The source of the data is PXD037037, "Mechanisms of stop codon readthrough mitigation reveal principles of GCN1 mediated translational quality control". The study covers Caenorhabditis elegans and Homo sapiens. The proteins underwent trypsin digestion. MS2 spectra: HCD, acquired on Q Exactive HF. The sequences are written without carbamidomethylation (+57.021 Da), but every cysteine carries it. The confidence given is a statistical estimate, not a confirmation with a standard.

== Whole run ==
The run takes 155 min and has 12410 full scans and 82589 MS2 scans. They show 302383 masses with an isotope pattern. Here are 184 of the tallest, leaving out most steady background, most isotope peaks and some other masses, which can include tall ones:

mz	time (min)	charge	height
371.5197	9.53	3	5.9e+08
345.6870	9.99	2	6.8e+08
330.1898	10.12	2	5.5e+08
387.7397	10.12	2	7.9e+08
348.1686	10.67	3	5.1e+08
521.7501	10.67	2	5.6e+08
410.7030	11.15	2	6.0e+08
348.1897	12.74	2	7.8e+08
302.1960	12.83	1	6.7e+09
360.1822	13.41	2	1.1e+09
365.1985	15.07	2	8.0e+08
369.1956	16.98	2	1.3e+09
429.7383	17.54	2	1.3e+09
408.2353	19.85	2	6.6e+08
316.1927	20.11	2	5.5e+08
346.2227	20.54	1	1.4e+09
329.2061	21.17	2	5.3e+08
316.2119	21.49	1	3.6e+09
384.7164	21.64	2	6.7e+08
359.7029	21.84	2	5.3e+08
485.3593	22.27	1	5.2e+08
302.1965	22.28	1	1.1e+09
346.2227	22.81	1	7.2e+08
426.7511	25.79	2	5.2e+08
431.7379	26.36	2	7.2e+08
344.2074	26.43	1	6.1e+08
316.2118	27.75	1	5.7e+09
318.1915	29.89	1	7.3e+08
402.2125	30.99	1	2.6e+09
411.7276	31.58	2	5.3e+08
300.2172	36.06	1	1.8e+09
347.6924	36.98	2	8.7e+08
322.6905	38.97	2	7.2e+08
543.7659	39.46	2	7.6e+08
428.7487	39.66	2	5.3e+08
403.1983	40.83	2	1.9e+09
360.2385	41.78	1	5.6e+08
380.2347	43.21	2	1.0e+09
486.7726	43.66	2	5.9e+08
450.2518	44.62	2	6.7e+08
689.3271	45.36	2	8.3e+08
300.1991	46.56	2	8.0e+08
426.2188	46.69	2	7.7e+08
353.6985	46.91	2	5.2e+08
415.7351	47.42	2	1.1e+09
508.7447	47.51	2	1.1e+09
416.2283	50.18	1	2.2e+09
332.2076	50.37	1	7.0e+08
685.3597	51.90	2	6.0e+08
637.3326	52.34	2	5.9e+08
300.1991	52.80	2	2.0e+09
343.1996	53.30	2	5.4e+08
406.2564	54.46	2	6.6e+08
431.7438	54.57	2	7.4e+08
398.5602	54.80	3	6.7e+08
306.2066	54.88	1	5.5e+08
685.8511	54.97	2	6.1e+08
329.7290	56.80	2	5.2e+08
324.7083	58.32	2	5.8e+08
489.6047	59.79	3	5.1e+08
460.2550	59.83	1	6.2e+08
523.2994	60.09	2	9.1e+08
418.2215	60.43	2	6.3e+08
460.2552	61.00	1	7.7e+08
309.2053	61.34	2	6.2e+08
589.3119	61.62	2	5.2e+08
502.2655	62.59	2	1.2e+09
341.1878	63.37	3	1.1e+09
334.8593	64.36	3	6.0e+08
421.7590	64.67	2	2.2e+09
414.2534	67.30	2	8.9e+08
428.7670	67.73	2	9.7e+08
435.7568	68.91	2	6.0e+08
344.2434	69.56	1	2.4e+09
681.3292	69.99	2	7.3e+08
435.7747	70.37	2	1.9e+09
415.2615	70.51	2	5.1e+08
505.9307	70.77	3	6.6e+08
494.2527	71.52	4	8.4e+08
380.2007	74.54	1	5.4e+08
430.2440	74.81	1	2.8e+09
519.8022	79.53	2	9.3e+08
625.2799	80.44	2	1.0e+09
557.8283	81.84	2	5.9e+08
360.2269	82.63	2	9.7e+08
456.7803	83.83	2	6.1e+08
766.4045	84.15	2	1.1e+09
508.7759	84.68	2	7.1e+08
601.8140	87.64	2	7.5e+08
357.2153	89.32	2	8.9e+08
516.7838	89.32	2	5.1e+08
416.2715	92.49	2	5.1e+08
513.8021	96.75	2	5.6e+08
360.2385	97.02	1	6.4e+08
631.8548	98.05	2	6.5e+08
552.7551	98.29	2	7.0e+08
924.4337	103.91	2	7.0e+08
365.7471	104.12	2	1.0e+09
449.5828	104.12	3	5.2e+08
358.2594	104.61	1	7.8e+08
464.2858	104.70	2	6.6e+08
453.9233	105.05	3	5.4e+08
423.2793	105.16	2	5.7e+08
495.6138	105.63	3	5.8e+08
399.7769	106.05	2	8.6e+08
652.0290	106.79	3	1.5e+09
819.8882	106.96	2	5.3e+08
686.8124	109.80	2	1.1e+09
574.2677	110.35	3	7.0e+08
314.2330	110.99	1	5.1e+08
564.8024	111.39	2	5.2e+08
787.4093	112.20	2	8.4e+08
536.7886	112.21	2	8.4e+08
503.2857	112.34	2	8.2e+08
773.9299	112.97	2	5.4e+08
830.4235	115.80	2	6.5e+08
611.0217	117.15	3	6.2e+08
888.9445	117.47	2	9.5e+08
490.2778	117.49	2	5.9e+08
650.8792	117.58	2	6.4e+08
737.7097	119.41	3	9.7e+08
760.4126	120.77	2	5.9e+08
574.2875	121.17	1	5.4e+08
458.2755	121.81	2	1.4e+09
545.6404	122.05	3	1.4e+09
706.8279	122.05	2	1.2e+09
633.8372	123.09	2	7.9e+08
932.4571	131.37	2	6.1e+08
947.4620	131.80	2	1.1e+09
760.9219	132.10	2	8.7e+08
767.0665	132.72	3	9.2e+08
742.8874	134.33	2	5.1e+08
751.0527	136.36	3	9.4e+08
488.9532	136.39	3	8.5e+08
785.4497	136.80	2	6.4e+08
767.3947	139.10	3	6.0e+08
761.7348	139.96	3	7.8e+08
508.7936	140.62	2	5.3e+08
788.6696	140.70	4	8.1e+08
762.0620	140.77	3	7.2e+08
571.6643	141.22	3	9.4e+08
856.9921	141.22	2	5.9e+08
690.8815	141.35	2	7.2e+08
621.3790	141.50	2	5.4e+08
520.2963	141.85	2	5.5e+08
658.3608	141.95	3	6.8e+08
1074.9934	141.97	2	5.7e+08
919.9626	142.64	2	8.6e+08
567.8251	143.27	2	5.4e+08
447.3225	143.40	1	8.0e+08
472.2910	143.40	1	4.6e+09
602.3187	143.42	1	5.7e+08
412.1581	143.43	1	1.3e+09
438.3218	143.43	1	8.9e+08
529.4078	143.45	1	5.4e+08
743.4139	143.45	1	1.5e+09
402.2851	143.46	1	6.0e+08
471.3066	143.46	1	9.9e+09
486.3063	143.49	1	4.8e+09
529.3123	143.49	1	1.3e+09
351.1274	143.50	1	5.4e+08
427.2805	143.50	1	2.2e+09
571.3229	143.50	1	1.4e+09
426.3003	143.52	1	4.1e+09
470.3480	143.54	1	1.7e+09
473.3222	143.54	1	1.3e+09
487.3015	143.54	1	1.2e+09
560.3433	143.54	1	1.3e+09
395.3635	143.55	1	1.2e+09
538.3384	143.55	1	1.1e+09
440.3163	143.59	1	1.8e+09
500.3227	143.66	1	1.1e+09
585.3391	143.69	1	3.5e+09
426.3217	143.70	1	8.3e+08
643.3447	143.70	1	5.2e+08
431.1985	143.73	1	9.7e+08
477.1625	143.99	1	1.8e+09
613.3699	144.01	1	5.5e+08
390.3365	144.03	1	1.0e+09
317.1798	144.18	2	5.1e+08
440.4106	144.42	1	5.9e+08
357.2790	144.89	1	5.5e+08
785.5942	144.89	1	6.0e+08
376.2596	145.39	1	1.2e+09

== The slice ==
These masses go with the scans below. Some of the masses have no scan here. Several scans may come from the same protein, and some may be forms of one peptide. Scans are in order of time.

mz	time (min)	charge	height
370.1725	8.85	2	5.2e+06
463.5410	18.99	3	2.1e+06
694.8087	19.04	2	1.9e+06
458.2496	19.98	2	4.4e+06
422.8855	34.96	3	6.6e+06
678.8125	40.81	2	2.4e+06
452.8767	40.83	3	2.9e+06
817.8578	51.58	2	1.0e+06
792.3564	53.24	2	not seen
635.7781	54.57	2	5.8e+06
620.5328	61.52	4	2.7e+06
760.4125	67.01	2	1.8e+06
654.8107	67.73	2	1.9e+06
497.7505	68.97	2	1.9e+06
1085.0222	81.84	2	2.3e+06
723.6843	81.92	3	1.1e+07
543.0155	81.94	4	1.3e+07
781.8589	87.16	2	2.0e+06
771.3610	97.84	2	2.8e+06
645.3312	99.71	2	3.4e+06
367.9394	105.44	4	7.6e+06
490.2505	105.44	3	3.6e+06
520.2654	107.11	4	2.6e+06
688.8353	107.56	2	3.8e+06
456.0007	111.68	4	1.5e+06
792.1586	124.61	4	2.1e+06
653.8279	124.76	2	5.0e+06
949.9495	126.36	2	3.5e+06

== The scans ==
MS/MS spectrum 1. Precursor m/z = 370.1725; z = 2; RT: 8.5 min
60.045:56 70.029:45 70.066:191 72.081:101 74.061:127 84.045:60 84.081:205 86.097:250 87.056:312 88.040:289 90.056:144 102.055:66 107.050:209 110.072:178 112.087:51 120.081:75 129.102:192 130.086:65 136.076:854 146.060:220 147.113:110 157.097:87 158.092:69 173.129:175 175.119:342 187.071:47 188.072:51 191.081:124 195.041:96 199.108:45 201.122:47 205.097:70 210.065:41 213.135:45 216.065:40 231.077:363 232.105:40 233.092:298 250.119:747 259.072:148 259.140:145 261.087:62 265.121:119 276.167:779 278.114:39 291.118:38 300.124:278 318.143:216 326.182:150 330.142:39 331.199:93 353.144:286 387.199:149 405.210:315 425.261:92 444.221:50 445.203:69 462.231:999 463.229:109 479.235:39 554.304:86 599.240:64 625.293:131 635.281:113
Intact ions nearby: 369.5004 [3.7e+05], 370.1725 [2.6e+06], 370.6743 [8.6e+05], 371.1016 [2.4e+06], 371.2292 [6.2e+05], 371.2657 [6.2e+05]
Potential peptides: unidentified

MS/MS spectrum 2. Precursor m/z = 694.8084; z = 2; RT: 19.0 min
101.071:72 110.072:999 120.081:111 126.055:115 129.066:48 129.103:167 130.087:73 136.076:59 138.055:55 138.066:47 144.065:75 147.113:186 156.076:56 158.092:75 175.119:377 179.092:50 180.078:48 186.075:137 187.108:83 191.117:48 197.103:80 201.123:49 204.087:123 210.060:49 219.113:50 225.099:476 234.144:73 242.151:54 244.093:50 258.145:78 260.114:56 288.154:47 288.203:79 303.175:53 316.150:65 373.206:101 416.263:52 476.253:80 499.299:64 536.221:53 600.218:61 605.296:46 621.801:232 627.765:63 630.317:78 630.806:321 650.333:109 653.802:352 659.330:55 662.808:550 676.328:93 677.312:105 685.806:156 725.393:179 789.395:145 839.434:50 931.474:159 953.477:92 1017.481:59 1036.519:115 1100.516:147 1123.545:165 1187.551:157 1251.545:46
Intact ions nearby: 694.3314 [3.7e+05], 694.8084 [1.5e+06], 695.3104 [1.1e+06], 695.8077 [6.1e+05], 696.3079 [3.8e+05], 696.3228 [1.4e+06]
Potential peptides:
1) HSM[+15.9949]NNPEM[+15.9949]LQR (confidence 0.99)
Protein: RRM domain-containing protein (sup-26, D5MCR3)
Fragment assignments: immonium Q (101.07), immonium H (110.07), y1-NH3+ (158.09), y1+ (175.12), a2+ (197.10), b2+ (225.10), y2+ (303.18), y3+ (416.26), y4-CH4SO+ (499.30), b5-CH4SO+ (536.22), b5+ (600.22), precursor-CH4SO++ (662.81), precursor-H2O++ (685.81), y6-CH4SO+ (725.39), y6+ (789.40), y7-CH4SO+ (839.43), y8-CH4SO+ (953.48), y8+ (1017.48), y9-CH4SO+ (1100.52), y10-CH4SO+ (1187.55), y10+ (1251.55)

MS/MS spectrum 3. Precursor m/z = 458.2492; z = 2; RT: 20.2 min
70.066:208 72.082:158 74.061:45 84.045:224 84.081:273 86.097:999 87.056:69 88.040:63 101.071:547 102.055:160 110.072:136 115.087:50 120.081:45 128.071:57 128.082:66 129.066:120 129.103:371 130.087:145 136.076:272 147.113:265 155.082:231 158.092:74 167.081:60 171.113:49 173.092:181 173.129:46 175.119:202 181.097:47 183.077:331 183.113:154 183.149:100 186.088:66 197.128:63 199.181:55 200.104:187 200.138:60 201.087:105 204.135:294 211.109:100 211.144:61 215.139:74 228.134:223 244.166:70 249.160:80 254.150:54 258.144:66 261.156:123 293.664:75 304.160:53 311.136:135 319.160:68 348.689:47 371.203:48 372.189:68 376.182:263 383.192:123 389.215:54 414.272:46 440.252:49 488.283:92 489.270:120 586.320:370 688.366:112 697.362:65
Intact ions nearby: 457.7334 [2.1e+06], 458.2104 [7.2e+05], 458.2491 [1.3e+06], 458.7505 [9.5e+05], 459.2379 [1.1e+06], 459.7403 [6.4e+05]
Potential peptides:
1) LNAEVQNK (confidence 0.98)
Protein: Uso1_p115_head domain-containing protein (uso-1, G5EGG0)
Fragment assignments: immonium V (72.08), immonium E-H2O (84.05), immonium K-NH3 (84.08), immonium L/I (86.10), immonium N (87.06), immonium Q (101.07), immonium E (102.06), y1-H2O+ (129.10), y1-NH3+ (130.09), y1+ (147.11), a2+ (200.14), b2-NH3+ (211.11), b2+ (228.13), y2+ (261.16), y3-H2O+ (371.20), y3-NH3+ (372.19), y3+ (389.22), y4+ (488.28), y6+ (688.37)

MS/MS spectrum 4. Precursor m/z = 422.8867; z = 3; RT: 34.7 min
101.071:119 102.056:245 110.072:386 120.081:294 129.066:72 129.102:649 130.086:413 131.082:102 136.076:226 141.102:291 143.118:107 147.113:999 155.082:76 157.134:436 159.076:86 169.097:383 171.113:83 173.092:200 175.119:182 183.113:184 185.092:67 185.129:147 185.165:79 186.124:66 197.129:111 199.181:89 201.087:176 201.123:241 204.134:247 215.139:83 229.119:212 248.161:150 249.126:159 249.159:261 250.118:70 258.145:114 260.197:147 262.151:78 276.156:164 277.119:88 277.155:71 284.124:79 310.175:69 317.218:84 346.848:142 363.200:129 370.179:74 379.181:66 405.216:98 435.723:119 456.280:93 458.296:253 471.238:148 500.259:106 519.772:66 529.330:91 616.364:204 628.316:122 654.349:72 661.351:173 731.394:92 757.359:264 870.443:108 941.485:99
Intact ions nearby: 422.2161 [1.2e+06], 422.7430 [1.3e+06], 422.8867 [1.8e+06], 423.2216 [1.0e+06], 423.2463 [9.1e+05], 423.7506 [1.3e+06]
Potential peptides:
1) IDPAIEQHTSR (confidence 0.99)
Protein: Trehalase (tre-3, F5GUD3)
Fragment assignments: immonium Q (101.07), immonium E (102.06), immonium H (110.07), y1+ (175.12), a2+ (201.12), b2+ (229.12), y2+ (262.15), DPA internal (284.12), y9+++ (346.85), y3+ (363.20), y6-H2O++ (370.18), y6++ (379.18), y7++ (435.72), y8++ (471.24), y4+ (500.26), y9++ (519.77), y5+ (628.32), y6+ (757.36), y7+ (870.44), y8+ (941.49)

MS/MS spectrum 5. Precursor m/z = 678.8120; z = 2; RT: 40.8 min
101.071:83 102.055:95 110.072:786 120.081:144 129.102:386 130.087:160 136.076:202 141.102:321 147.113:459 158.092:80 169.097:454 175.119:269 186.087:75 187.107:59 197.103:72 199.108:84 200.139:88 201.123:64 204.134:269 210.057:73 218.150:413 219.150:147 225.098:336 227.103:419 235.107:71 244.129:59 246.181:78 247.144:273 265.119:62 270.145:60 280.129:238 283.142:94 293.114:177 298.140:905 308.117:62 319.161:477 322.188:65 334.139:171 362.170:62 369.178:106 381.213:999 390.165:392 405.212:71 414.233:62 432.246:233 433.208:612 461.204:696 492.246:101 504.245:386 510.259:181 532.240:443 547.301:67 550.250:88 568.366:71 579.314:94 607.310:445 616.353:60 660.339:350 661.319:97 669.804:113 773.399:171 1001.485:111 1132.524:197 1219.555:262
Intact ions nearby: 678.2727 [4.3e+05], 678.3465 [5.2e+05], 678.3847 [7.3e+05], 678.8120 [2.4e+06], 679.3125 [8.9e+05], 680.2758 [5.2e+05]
Compared with scan 2, the neutral mass is about 31.99 Da lighter. Recurring here: that scan's b2+ and y1+. Shifted by that mass: that scan's y10+ to 1219.56.
Potential peptides:
1) HSMNNPEMLQR (confidence 0.99)
Protein: RRM domain-containing protein (sup-26, D5MCR3)
Fragment assignments: immonium Q (101.07), immonium E (102.06), immonium H (110.07), y1-NH3+ (158.09), y1+ (175.12), a2+ (197.10), b2+ (225.10), y4+ (547.30), precursor-H2O++ (669.80), y6+ (773.40), y8+ (1001.49), y9+ (1132.52), y10+ (1219.56)

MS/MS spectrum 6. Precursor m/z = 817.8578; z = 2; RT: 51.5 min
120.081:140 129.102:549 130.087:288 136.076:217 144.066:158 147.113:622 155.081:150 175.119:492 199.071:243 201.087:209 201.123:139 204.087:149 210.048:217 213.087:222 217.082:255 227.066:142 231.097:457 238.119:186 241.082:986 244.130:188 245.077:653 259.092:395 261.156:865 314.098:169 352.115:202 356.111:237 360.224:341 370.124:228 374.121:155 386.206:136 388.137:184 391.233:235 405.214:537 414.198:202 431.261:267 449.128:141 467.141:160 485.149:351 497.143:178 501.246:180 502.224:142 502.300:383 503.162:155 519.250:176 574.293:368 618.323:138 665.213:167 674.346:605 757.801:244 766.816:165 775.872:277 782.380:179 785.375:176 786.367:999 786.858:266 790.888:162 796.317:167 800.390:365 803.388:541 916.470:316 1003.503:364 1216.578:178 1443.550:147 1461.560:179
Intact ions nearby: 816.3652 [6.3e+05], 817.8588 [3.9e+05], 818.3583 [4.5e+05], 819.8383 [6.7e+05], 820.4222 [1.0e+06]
Potential peptides:
1) EEEDESLEGDAAVNK (confidence 0.99)
Protein: SGS domain-containing protein (CELE_D1054.3, Q18949)
Fragment assignments: y1-H2O+ (129.10), y1-NH3+ (130.09), y1+ (147.11), ES-H2O internal (199.07), SL internal (201.12), ES internal (217.08), ED-H2O internal (227.07), a2+ (231.10), b2-H2O+ (241.08), y2-NH3+ (244.13), ED internal (245.08), b2+ (259.09), y2+ (261.16), EED-H2O internal (356.11), y3+ (360.22), b3-H2O+ (370.12), EED internal (374.12), b3+ (388.14), y4+ (431.26), b4-H2O+ (485.15), y5+ (502.30), b4+ (503.16), y7+ (674.35), y8-H2O+ (785.38), y8-NH3+ (786.37), y8+ (803.39), y9+ (916.47), y10+ (1003.50)

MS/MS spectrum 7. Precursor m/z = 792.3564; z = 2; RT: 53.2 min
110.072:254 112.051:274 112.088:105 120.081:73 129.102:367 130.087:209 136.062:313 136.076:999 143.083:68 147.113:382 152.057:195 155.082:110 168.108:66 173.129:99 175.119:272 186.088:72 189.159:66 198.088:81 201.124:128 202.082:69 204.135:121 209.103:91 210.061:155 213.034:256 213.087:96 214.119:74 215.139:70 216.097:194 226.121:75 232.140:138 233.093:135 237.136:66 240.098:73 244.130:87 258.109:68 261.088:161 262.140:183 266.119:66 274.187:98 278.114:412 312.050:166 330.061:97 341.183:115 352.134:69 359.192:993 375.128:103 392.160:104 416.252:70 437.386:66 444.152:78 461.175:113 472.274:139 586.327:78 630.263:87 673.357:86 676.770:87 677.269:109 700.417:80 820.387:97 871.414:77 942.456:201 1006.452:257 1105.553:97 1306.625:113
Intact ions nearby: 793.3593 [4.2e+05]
Potential peptides:
1) YNNSVADM[+15.9949]NSLPDK (confidence 0.99)
Protein: B box-type domain-containing protein (nhl-2, Q19818)
Fragment assignments: y1-H2O+ (129.10), y1-NH3+ (130.09), immonium Y (136.08), y1+ (147.11), SL-CO internal (173.13), SL internal (201.12), NS internal (202.08), PD internal (213.09), y2-H2O+ (244.13), b2-NH3+ (261.09), y2+ (262.14), b2+ (278.11), y3-H2O+ (341.18), y3+ (359.19), b3-NH3+ (375.13), b3+ (392.16), b4-H2O+ (461.18), y4+ (472.27), y6+ (673.36), y7+ (820.39), y8-CH4SO+ (871.41), y9-CH4SO+ (942.46), y9+ (1006.45)

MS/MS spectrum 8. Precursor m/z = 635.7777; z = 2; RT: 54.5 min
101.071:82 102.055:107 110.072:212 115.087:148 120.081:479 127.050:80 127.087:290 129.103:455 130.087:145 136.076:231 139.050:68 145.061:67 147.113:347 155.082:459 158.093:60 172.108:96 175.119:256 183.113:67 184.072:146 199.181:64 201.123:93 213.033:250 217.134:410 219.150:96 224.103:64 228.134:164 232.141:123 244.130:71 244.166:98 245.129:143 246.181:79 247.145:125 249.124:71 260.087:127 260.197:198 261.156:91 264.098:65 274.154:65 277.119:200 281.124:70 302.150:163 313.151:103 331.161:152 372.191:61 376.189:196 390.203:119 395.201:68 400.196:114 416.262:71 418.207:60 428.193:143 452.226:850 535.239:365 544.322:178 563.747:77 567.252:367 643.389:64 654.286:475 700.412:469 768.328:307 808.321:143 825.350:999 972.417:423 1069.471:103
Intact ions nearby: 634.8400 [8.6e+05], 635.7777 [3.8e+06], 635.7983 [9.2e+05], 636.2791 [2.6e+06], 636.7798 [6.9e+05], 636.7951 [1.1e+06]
Potential peptides:
1) GSGPFGNSN[+0.9840]GYGR (confidence 0.99)
Protein: RRM domain-containing protein (sup-26, D5MCR3)
Fragment assignments: immonium F (120.08), b2-H2O+ (127.05), GP-CO internal (127.09), immonium Y (136.08), b2+ (145.06), GP internal (155.08), y1-NH3+ (158.09), y1+ (175.12), b3-H2O+ (184.07), PF-CO internal (217.13), y2+ (232.14), PF internal (245.13), SN[+0.9840]G internal (260.09), b4-H2O+ (281.12), GPF internal (302.15), y3+ (395.20), b5-H2O+ (428.19), y4+ (452.23), y10++ (535.24), y11++ (563.75), y5+ (567.25), y6+ (654.29), y7+ (768.33), y8-NH3+ (808.32), y8+ (825.35), y9+ (972.42), y10+ (1069.47)

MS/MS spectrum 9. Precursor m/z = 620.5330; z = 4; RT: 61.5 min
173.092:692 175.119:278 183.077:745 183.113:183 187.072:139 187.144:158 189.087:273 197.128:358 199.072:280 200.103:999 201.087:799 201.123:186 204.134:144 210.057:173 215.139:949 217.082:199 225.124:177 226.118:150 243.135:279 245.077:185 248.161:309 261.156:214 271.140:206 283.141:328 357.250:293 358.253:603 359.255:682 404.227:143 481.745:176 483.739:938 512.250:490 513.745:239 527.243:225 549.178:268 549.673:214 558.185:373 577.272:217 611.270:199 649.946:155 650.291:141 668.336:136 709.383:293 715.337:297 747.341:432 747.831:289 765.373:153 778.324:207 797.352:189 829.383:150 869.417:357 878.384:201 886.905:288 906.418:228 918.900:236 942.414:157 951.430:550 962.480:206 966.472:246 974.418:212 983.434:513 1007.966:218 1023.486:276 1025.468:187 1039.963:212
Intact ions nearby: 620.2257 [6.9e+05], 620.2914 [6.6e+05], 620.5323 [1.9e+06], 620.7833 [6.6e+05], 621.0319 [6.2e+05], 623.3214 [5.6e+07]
Potential peptides:
1) AQAEIEDEVHQSDHM[+15.9949]REFYK at M+1 (confidence 0.85)
Protein: sphinganine-1-phosphate aldolase (spl-3, Q966E7)
Fragment assignments: b2-NH3+ (183.08), b2+ (200.10), b3+ (271.14), y7-CH4SO++ (481.75), y7++ (513.75), y11-CH4SO++ (715.34), y11++ (747.34), y14-CH4SO++ (886.91), y14++ (918.90), y15-CH4SO++ (951.43), y7-CH4SO+ (962.48), y15-H2O++ (974.42), y15++ (983.43), y16-CH4SO++ (1007.97), y16++ (1039.96)

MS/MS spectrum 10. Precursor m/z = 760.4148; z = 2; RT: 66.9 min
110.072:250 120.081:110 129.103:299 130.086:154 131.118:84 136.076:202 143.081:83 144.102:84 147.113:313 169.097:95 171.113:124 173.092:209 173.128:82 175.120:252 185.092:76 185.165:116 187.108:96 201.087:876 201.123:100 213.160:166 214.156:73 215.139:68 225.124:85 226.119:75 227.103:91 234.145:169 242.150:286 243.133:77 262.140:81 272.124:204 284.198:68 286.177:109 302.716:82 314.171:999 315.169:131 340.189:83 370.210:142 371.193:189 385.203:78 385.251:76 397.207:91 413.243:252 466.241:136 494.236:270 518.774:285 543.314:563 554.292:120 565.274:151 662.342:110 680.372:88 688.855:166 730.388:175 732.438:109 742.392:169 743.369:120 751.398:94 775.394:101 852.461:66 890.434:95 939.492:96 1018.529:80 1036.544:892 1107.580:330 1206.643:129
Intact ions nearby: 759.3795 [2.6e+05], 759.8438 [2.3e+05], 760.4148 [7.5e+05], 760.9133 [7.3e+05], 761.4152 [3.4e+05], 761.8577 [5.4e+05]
Potential peptides:
1) AEIVAPSTAHPALDK (confidence 0.99)
Protein: sphinganine-1-phosphate aldolase (spl-3, Q966E7)
Fragment assignments: immonium H (110.07), y1-H2O+ (129.10), y1-NH3+ (130.09), y1+ (147.11), AP internal (169.10), VA internal (171.11), a2+ (173.09), PS internal (185.09), IV-CO internal (185.17), b2+ (201.09), IV internal (213.16), EI-CO internal (215.14), EI-H2O internal (225.12), EI internal (243.13), y2+ (262.14), IVA internal (284.20), a3+ (286.18), b3+ (314.17), PALD internal (397.21), b4+ (413.24), PSTAH internal (494.24), y10++ (518.77), y5+ (543.31), y11++ (554.29), y6+ (680.37), y8+ (852.46), y9+ (939.49), y10-H2O+ (1018.53), y10+ (1036.54), y11+ (1107.58), y12+ (1206.64)

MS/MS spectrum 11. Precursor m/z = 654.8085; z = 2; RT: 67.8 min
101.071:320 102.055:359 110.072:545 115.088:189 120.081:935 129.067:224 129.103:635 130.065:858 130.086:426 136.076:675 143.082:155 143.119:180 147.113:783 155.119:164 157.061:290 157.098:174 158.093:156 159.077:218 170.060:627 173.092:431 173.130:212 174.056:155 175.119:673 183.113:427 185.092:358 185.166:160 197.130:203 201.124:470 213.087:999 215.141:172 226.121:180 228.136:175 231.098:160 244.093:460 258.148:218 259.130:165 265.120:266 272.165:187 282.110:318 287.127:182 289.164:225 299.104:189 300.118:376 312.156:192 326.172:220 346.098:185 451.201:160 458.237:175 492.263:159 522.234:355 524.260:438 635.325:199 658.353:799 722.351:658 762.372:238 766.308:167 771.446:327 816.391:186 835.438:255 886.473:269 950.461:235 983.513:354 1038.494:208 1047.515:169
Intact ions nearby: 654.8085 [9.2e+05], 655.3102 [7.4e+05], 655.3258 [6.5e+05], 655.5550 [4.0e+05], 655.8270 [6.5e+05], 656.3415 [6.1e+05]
Potential peptides:
1) SSSPDISLAEM[+15.9949]R (confidence 0.99)
Protein: FMRFamide-like neuropeptides 27 (flp-27, Q18184)
Fragment assignments: immonium E (102.06), b2-H2O+ (157.06), y1-NH3+ (158.09), y1+ (175.12), b3-H2O+ (244.09), y3+ (451.20), y4-CH4SO+ (458.24), y9-CH4SO++ (492.26), y4+ (522.23), y9++ (524.26), y5+ (635.33), y6-CH4SO+ (658.35), y6+ (722.35), y7+ (835.44), y8+ (950.46), y9-CH4SO+ (983.51), y9+ (1047.52)

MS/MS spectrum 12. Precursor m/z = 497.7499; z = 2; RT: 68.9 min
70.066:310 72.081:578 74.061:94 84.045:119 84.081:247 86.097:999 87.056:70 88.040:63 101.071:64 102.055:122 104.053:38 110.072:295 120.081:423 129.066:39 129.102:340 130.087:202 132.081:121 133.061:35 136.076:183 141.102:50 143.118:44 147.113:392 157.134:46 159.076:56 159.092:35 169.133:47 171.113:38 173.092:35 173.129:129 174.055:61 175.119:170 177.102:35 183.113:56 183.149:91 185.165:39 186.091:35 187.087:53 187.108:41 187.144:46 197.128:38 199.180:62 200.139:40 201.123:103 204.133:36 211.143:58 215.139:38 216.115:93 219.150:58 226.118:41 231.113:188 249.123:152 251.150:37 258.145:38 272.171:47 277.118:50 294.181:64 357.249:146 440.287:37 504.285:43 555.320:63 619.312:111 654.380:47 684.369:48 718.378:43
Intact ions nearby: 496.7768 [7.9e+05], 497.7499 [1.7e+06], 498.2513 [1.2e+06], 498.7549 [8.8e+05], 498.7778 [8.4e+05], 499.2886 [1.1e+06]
Potential peptides:
1) EFVDM[+15.9949]PLK (confidence 0.99)
Protein: Trehalase (tre-3, F5GUD3)
Fragment assignments: immonium P (70.07), immonium V (72.08), immonium E-H2O (84.05), immonium K-NH3 (84.08), immonium L/I (86.10), immonium D (88.04), a1+ (102.06), immonium M (104.05), immonium F (120.08), y1-H2O+ (129.10), y1-NH3+ (130.09), y1+ (147.11), PL-CO internal (183.15), PL internal (211.14), a2+ (249.12), b2+ (277.12), y3+ (357.25), y4-CH4SO+ (440.29), y4+ (504.29), y5+ (619.31), y6-CH4SO+ (654.38), y6+ (718.38)

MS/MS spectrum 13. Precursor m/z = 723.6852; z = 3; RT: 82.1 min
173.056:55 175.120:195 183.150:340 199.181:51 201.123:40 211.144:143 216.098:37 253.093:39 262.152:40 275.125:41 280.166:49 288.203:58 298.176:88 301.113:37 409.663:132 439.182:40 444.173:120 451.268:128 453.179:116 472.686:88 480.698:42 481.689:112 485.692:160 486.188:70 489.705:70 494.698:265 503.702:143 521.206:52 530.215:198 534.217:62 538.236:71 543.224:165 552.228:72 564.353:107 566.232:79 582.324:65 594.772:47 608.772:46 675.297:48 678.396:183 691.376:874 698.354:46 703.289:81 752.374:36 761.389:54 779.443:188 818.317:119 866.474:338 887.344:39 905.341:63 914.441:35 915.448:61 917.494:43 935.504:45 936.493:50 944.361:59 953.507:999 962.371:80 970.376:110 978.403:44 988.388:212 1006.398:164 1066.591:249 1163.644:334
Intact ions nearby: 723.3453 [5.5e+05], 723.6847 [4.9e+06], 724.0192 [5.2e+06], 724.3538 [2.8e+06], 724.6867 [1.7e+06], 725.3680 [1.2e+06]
Potential peptides:
1) GDQQHHDSTPLSSTNLYIR (confidence 0.99)
Protein: RRM domain-containing protein (sup-26, D5MCR3)
Fragment assignments: b2+ (173.06), y1+ (175.12), PL-CO internal (183.15), LS internal (201.12), PL internal (211.14), TN internal (216.10), HD internal (253.09), HH internal (275.13), PLS-H2O internal (280.17), y2+ (288.20), PLS internal (298.18), b3+ (301.11), b7++ (409.66), b8-H2O++ (444.17), y3+ (451.27), b8++ (453.18), b9-H2O++ (494.70), b9++ (503.70), a5+ (538.24), b10-H2O++ (543.22), b10++ (552.23), y4+ (564.35), b5+ (566.23), y10++ (582.32), b11++ (608.77), a6+ (675.30), y5+ (678.40), b6+ (703.29), y6+ (779.44), b7+ (818.32), y7+ (866.47), b8-H2O+ (887.34), y8-H2O+ (935.50), y8+ (953.51), a9+ (978.40), b9-H2O+ (988.39), b9+ (1006.40), y9+ (1066.59), y10+ (1163.64)

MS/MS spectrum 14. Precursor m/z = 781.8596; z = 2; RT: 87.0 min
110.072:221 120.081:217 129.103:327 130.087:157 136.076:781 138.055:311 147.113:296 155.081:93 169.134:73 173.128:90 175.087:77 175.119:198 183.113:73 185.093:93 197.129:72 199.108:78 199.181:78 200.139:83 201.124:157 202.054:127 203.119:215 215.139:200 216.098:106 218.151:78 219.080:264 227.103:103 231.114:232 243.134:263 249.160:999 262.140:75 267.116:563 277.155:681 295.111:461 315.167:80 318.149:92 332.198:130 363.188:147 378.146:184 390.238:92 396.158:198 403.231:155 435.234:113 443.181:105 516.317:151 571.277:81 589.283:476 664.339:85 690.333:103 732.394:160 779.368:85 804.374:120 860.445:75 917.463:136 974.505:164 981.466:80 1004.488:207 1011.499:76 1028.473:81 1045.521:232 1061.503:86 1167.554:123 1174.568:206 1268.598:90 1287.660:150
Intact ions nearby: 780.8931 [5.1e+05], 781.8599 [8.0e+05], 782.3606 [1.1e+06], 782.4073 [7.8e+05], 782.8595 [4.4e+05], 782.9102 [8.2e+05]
Potential peptides:
1) AM[+15.9949]VYELYEATNDK (confidence 0.25)
Protein: Trehalase (tre-3, F5GUD3), if the peptide is right
Fragment assignments: y1-H2O+ (129.10), y1-NH3+ (130.09), immonium Y (136.08), y1+ (147.11), b2-CH4SO+ (155.08), b2+ (219.08), y2+ (262.14), b3+ (318.15)

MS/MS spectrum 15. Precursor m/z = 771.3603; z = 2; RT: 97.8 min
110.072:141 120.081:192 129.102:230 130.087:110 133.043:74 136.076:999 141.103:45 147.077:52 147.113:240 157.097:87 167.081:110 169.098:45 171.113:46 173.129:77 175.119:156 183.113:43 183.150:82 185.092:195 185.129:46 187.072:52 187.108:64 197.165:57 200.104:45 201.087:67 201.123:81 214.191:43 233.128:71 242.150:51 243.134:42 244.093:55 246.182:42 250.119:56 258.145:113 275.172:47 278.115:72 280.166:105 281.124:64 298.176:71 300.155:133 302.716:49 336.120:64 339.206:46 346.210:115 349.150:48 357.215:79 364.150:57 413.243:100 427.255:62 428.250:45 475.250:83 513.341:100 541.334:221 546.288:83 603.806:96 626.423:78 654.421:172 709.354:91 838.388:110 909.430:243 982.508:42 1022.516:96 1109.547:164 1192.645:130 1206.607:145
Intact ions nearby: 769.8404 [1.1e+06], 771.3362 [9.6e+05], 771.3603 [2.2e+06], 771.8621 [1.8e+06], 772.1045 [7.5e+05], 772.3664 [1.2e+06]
Potential peptides:
1) GDYPSLAEYAEAQK (confidence 0.99)
Protein: HIG1 domain-containing protein (CELE_Y54G9A.9, Q8I4C6)
Fragment assignments: y1-H2O+ (129.10), y1-NH3+ (130.09), immonium Y (136.08), y1+ (147.11), PS-CO internal (157.10), PS-H2O internal (167.08), SL-CO internal (173.13), SL-H2O internal (183.11), PS internal (185.09), LA internal (185.13), AQ internal (200.10), AE internal (201.09), SL internal (201.12), y2-NH3+ (258.15), y2+ (275.17), PSL-H2O internal (280.17), PSL internal (298.18), b3+ (336.12), y3+ (346.21), AEY internal (364.15), y4+ (475.25), y5+ (546.29), y11++ (603.81), y6+ (709.35), y7+ (838.39), y8+ (909.43), y9+ (1022.52), y10+ (1109.55), y11+ (1206.61)

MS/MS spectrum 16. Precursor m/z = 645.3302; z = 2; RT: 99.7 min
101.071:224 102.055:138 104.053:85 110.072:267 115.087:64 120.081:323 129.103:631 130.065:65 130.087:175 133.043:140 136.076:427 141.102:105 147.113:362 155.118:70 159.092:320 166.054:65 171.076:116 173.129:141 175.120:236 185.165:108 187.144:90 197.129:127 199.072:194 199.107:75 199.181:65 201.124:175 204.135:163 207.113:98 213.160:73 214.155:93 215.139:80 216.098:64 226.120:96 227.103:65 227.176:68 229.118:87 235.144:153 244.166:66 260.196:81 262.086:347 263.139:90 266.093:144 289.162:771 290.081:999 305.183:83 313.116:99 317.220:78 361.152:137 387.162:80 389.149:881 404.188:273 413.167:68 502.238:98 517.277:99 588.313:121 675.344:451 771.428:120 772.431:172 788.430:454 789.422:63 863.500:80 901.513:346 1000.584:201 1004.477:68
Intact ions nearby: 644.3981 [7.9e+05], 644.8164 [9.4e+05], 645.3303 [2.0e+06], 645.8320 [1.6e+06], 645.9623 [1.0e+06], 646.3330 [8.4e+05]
Potential peptides:
1) CEVIISALN[+0.9840]GGR (confidence 0.99)
Protein: RRM domain-containing protein (sup-26, D5MCR3)
Fragment assignments: immonium E (102.06), a1+ (133.04), IS-CO internal (173.13), y1+ (175.12), VI-CO internal (185.17), II-CO internal (199.18), IS internal (201.12), VI internal (213.16), II internal (227.18), EV internal (229.12), a2+ (262.09), y3+ (289.16), b2+ (290.08), a3+ (361.15), y4-NH3+ (387.16), b3+ (389.15), y4+ (404.19), b4+ (502.24), y5+ (517.28), y6+ (588.31), y7+ (675.34), y8+ (788.43), y9+ (901.51), y10+ (1000.58)

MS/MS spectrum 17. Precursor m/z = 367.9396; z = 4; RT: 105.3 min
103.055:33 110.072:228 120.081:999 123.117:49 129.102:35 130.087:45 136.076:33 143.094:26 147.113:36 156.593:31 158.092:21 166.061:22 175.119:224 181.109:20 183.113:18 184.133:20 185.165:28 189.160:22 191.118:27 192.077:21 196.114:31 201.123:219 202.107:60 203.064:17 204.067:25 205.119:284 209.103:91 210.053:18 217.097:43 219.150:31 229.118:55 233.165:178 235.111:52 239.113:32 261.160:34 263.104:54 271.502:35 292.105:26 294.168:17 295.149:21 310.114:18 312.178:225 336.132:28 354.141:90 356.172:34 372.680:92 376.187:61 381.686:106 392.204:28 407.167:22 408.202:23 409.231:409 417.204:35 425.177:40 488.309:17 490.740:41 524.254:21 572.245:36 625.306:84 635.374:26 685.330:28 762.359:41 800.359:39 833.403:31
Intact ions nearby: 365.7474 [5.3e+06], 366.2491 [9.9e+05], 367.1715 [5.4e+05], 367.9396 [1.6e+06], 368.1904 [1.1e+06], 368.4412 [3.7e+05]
Potential peptides:
1) LFDLFAHTDPHR (confidence 0.99)
Protein: sphinganine-1-phosphate aldolase (spl-3, Q966E7)
Fragment assignments: immonium H (110.07), immonium F (120.08), y2++ (156.59), y1-NH3+ (158.09), y1+ (175.12), AH-CO internal (181.11), DL-CO internal (201.12), y3++ (205.12), AH internal (209.10), DL internal (229.12), a2+ (233.17), HT internal (239.11), b2+ (261.16), FD internal (263.10), y2-H2O+ (294.17), y2-NH3+ (295.15), y2+ (312.18), HTD-H2O internal (336.13), HTD internal (354.14), FAH internal (356.17), y6-H2O++ (372.68), b3+ (376.19), y6++ (381.69), y3-NH3+ (392.20), y7-H2O++ (408.20), y3+ (409.23), y7++ (417.20), AHTD internal (425.18), y8++ (490.74), y4+ (524.25), y5+ (625.31), y6+ (762.36), y7+ (833.40)

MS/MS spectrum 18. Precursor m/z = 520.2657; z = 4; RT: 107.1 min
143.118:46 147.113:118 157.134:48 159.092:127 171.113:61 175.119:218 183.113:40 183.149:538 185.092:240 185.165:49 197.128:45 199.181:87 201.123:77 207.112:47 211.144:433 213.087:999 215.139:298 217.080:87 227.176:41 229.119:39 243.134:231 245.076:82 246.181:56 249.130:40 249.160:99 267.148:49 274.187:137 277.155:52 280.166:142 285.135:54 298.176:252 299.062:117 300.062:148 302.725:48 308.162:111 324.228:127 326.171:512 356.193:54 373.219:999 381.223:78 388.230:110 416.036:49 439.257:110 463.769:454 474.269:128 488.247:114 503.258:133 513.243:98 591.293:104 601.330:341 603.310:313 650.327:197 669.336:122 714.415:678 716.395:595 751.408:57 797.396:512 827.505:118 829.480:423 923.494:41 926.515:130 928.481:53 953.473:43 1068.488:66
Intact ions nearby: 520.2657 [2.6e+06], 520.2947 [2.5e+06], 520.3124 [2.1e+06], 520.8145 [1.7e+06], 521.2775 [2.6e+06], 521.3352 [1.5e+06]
Potential peptides:
1) HFIDVGAGVIDSDYRGEVK at M+1 (confidence 0.90)
Protein: dUTP diphosphatase (dut-1, G5EET2)
Fragment assignments: y1+ (147.11), y2+ (246.18), b2+ (285.14), b4+ (513.24), y10++ (591.29), b6+ (669.34), y6+ (751.41), b8+ (797.40), y8+ (953.47), y9+ (1068.49)

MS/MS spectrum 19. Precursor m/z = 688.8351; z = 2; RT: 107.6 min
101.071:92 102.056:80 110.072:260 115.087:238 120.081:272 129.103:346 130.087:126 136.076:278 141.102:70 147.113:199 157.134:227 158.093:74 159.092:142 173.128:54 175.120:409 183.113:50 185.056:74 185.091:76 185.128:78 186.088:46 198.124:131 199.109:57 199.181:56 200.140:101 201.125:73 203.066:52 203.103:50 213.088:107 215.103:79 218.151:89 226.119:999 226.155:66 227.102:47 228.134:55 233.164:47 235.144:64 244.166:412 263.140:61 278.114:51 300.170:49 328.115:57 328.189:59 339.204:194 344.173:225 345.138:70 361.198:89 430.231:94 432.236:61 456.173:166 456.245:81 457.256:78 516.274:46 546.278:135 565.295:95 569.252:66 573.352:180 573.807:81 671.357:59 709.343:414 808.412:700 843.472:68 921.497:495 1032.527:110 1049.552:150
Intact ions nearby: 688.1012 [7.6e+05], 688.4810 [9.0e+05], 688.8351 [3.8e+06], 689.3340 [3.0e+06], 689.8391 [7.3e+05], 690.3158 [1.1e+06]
Potential peptides:
1) DDPQIVYNAWR (confidence 0.99)
Protein: Trehalase (tre-3, F5GUD3)
Fragment assignments: immonium Q (101.07), immonium Y (136.08), y1-NH3+ (158.09), immonium W (159.09), y1+ (175.12), a2+ (203.07), b3+ (328.12), PQI internal (339.20), y2-NH3+ (344.17), y2+ (361.20), y3+ (432.24), b4+ (456.17), y4+ (546.28), y9-NH3++ (565.30), b5+ (569.25), y9++ (573.81), y5+ (709.34), y6+ (808.41), y7+ (921.50), y8-NH3+ (1032.53), y8+ (1049.55)

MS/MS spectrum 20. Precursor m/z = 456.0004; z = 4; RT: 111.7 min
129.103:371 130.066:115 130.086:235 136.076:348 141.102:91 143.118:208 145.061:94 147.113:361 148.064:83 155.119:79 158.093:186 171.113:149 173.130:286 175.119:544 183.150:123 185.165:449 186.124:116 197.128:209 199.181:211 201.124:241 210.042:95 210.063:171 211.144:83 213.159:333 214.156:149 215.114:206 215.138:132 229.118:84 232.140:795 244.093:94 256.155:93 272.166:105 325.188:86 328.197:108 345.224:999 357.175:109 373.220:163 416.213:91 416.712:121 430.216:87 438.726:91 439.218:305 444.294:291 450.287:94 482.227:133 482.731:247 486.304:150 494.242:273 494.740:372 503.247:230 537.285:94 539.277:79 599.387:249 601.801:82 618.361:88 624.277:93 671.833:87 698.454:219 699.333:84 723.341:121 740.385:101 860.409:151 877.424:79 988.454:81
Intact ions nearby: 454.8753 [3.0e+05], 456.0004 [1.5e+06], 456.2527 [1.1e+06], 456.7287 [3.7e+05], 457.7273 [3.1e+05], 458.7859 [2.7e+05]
Potential peptides:
1) QIDHFVHQLTGTVIGR (confidence 0.99)
Protein: B box-type domain-containing protein (nhl-2, Q19818)
Fragment assignments: IG-CO internal (143.12), y1-NH3+ (158.09), IG internal (171.11), TV-CO internal (173.13), y1+ (175.12), VI-CO internal (185.17), LT-H2O internal (197.13), TV internal (201.12), VI internal (213.16), a2+ (214.16), y2-NH3+ (215.11), LT internal (215.14), ID internal (229.12), y2+ (232.14), y3-NH3+ (328.20), y3+ (345.22), b3+ (357.18), b7-H2O++ (430.22), b7++ (439.22), y4+ (444.29), b4+ (494.24), b8-NH3++ (494.74), b8++ (503.25), b10-NH3++ (601.80), b5-NH3+ (624.28), b6-NH3+ (723.34), b6+ (740.39), b7-NH3+ (860.41), b7+ (877.42), b8-NH3+ (988.45)

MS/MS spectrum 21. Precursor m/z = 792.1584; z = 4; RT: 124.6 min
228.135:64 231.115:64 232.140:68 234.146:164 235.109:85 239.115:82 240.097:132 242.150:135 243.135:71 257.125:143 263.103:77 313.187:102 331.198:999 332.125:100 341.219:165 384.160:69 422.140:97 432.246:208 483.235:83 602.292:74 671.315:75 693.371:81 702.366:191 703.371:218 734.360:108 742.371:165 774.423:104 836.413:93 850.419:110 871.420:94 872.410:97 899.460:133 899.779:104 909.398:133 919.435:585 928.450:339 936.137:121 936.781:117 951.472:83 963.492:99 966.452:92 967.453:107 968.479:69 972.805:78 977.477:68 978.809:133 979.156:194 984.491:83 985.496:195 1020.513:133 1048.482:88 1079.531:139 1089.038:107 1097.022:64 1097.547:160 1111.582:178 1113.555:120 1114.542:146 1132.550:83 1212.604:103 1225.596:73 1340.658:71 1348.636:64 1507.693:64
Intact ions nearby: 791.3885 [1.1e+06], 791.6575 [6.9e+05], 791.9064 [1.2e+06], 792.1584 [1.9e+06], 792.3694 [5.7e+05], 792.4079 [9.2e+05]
Potential peptides:
1) VIQQFGNLSHAIPSHGHQVELEFYTPSK at M+2 (confidence 0.98)
Protein: B box-type domain-containing protein (nhl-2, Q19818)
Fragment assignments: NL internal (228.14), y2+ (234.15), IQ internal (242.15), EL internal (243.14), QQ internal (257.13), y3-H2O+ (313.19), y3+ (331.20), b3+ (341.22), y4+ (432.25), b13++ (703.37), y6+ (742.37), y14++ (836.41), y7+ (871.42), y16-H2O++ (919.44), y16++ (928.45), b26+++ (977.48), y8+ (984.49), y8+ M+1 (985.50), y18++ (1020.51), y19++ (1089.04), y9+ (1113.56), y20++ (1132.55), y10+ (1212.60), y11+ (1340.66)

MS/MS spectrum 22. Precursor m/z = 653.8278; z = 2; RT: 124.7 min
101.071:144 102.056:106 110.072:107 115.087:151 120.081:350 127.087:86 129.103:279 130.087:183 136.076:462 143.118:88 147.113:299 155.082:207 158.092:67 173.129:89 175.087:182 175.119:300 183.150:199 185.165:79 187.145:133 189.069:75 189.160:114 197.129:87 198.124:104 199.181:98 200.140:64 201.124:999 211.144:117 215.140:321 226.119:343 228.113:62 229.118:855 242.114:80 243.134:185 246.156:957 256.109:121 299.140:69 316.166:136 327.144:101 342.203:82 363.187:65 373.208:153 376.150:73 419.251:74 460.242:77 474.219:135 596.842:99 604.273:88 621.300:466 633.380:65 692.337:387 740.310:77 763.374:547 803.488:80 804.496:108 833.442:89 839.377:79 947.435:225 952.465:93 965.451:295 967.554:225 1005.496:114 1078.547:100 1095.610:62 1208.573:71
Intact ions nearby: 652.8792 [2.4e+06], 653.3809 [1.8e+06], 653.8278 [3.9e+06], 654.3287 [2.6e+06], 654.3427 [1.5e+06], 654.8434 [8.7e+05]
Potential peptides:
1) DLLW[+15.9949]AAPYDAR (confidence 0.90)
Protein: Cytochrome oxidase c subunit VIb (cox-6b, Q9BL34)
Fragment assignments: immonium Y (136.08), y1-NH3+ (158.09), y1+ (175.12), a2+ (201.12), b2+ (229.12), y2+ (246.16), LW[+15.9949] internal (316.17), b3+ (342.20), PYD internal (376.15), y8-H2O++ (474.22), y5-NH3+ (604.27), y5+ (621.30), y6+ (692.34), y7+ (763.37), y8-H2O+ (947.44), y8+ (965.45)

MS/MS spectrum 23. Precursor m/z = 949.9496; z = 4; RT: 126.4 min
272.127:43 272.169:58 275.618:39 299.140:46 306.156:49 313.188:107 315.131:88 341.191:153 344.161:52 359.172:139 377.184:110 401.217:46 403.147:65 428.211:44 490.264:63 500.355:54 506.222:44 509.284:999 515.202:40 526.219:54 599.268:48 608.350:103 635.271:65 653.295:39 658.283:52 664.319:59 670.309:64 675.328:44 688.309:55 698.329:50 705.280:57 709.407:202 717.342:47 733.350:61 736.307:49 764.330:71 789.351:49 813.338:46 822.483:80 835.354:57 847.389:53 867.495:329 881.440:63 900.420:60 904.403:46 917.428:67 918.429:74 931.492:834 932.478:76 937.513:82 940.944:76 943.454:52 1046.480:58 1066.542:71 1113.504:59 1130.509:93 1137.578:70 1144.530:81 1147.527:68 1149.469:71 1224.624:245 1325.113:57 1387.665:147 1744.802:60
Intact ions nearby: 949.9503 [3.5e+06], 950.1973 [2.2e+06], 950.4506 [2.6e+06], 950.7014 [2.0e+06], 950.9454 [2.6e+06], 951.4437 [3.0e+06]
Potential peptides:
1) FTQLNENAQTPTYGSEEAAGADLYSAEDITVPAHGK at M+1 (confidence 0.99)
Protein: dUTP diphosphatase (dut-1, G5EET2)
Fragment assignments: PAH internal (306.16), ENA internal (315.13), y3+ (341.19), b3-H2O+ (359.17), b3+ (377.18), GSEE internal (403.15), QTPT internal (428.21), b4+ (490.26), PTYGS internal (506.22), y5+ (509.28), y6+ (608.35), y7+ (709.41), b6+ (733.35), y8+ (822.48), b7+ (847.39), b8-H2O+ (900.42), y27+++ (917.43), b8+ (918.43), y9+ (937.51), y19++ (943.45), b9+ (1046.48), y10+ (1066.54), b10-NH3+ (1130.51), y11+ (1137.58), y23++ (1144.53), b10+ (1147.53), y12+ (1224.62), y26++ (1325.11), y13+ (1387.67)

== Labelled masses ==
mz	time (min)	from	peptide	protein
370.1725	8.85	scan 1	unknown	-
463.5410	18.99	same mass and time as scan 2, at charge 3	HSM[+15.9949]NNPEM[+15.9949]LQR	sup-26
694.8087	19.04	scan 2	HSM[+15.9949]NNPEM[+15.9949]LQR	sup-26
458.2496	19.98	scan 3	LNAEVQNK	uso-1
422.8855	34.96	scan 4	IDPAIEQHTSR	tre-3
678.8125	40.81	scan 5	HSMNNPEMLQR	sup-26
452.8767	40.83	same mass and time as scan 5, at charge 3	HSMNNPEMLQR	sup-26
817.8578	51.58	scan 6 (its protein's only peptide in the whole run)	EEEDESLEGDAAVNK	SGS domain-containing protein (Q18949) (rests on one peptide)
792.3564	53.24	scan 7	YNNSVADM[+15.9949]NSLPDK	nhl-2
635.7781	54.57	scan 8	GSGPFGNSN[+0.9840]GYGR	sup-26
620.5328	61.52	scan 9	AQAEIEDEVHQSDHM[+15.9949]REFYK at M+1	spl-3
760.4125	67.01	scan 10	AEIVAPSTAHPALDK	spl-3
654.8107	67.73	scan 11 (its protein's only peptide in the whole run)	SSSPDISLAEM[+15.9949]R	flp-27 (rests on one peptide)
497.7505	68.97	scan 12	EFVDM[+15.9949]PLK	tre-3
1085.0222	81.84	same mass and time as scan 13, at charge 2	GDQQHHDSTPLSSTNLYIR	sup-26
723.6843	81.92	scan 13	GDQQHHDSTPLSSTNLYIR	sup-26
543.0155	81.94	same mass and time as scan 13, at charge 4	GDQQHHDSTPLSSTNLYIR	sup-26
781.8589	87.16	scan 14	AM[+15.9949]VYELYEATNDK (only a guess)	tre-3, if the peptide is right
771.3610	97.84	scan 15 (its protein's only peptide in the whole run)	GDYPSLAEYAEAQK	HIG1 domain-containing protein (Q8I4C6) (rests on one peptide)
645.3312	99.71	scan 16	CEVIISALN[+0.9840]GGR	sup-26
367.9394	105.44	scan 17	LFDLFAHTDPHR	spl-3
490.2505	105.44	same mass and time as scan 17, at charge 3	LFDLFAHTDPHR	spl-3
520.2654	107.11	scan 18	HFIDVGAGVIDSDYRGEVK at M+1	dut-1
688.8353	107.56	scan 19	DDPQIVYNAWR	tre-3
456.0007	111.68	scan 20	QIDHFVHQLTGTVIGR	nhl-2
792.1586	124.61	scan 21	VIQQFGNLSHAIPSHGHQVELEFYTPSK at M+2	nhl-2
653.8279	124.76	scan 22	DLLW[+15.9949]AAPYDAR	cox-6b
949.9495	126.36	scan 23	FTQLNENAQTPTYGSEEAAGADLYSAEDITVPAHGK at M+1	dut-1

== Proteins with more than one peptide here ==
- Scans 2, 5, 8, 13 and 16: 4 peptides of RRM domain-containing protein (sup-26, D5MCR3). These scans cover residues 117-129, 135-153, 282-293 and 317-327 of its 476 residues.
- Scans 4, 12 and 19: 3 peptides of Trehalase (tre-3, F5GUD3). These scans cover residues 60-78 and 150-160 of its 608 residues. Scan 14 may belong here too.
- Scans 7, 20 and 21: 3 peptides of B box-type domain-containing protein (nhl-2, Q19818). These scans cover residues 295-308, 396-423 and 425-440 of its 1032 residues.
- Scans 9, 10 and 17: 3 peptides of sphinganine-1-phosphate aldolase (spl-3, Q966E7). These scans cover residues 93-112, 158-169 and 228-242 of its 606 residues.
- Scans 18 and 23: 2 peptides of dUTP diphosphatase (dut-1, G5EET2). These scans cover residues 97-115 and 189-224 of its 491 residues.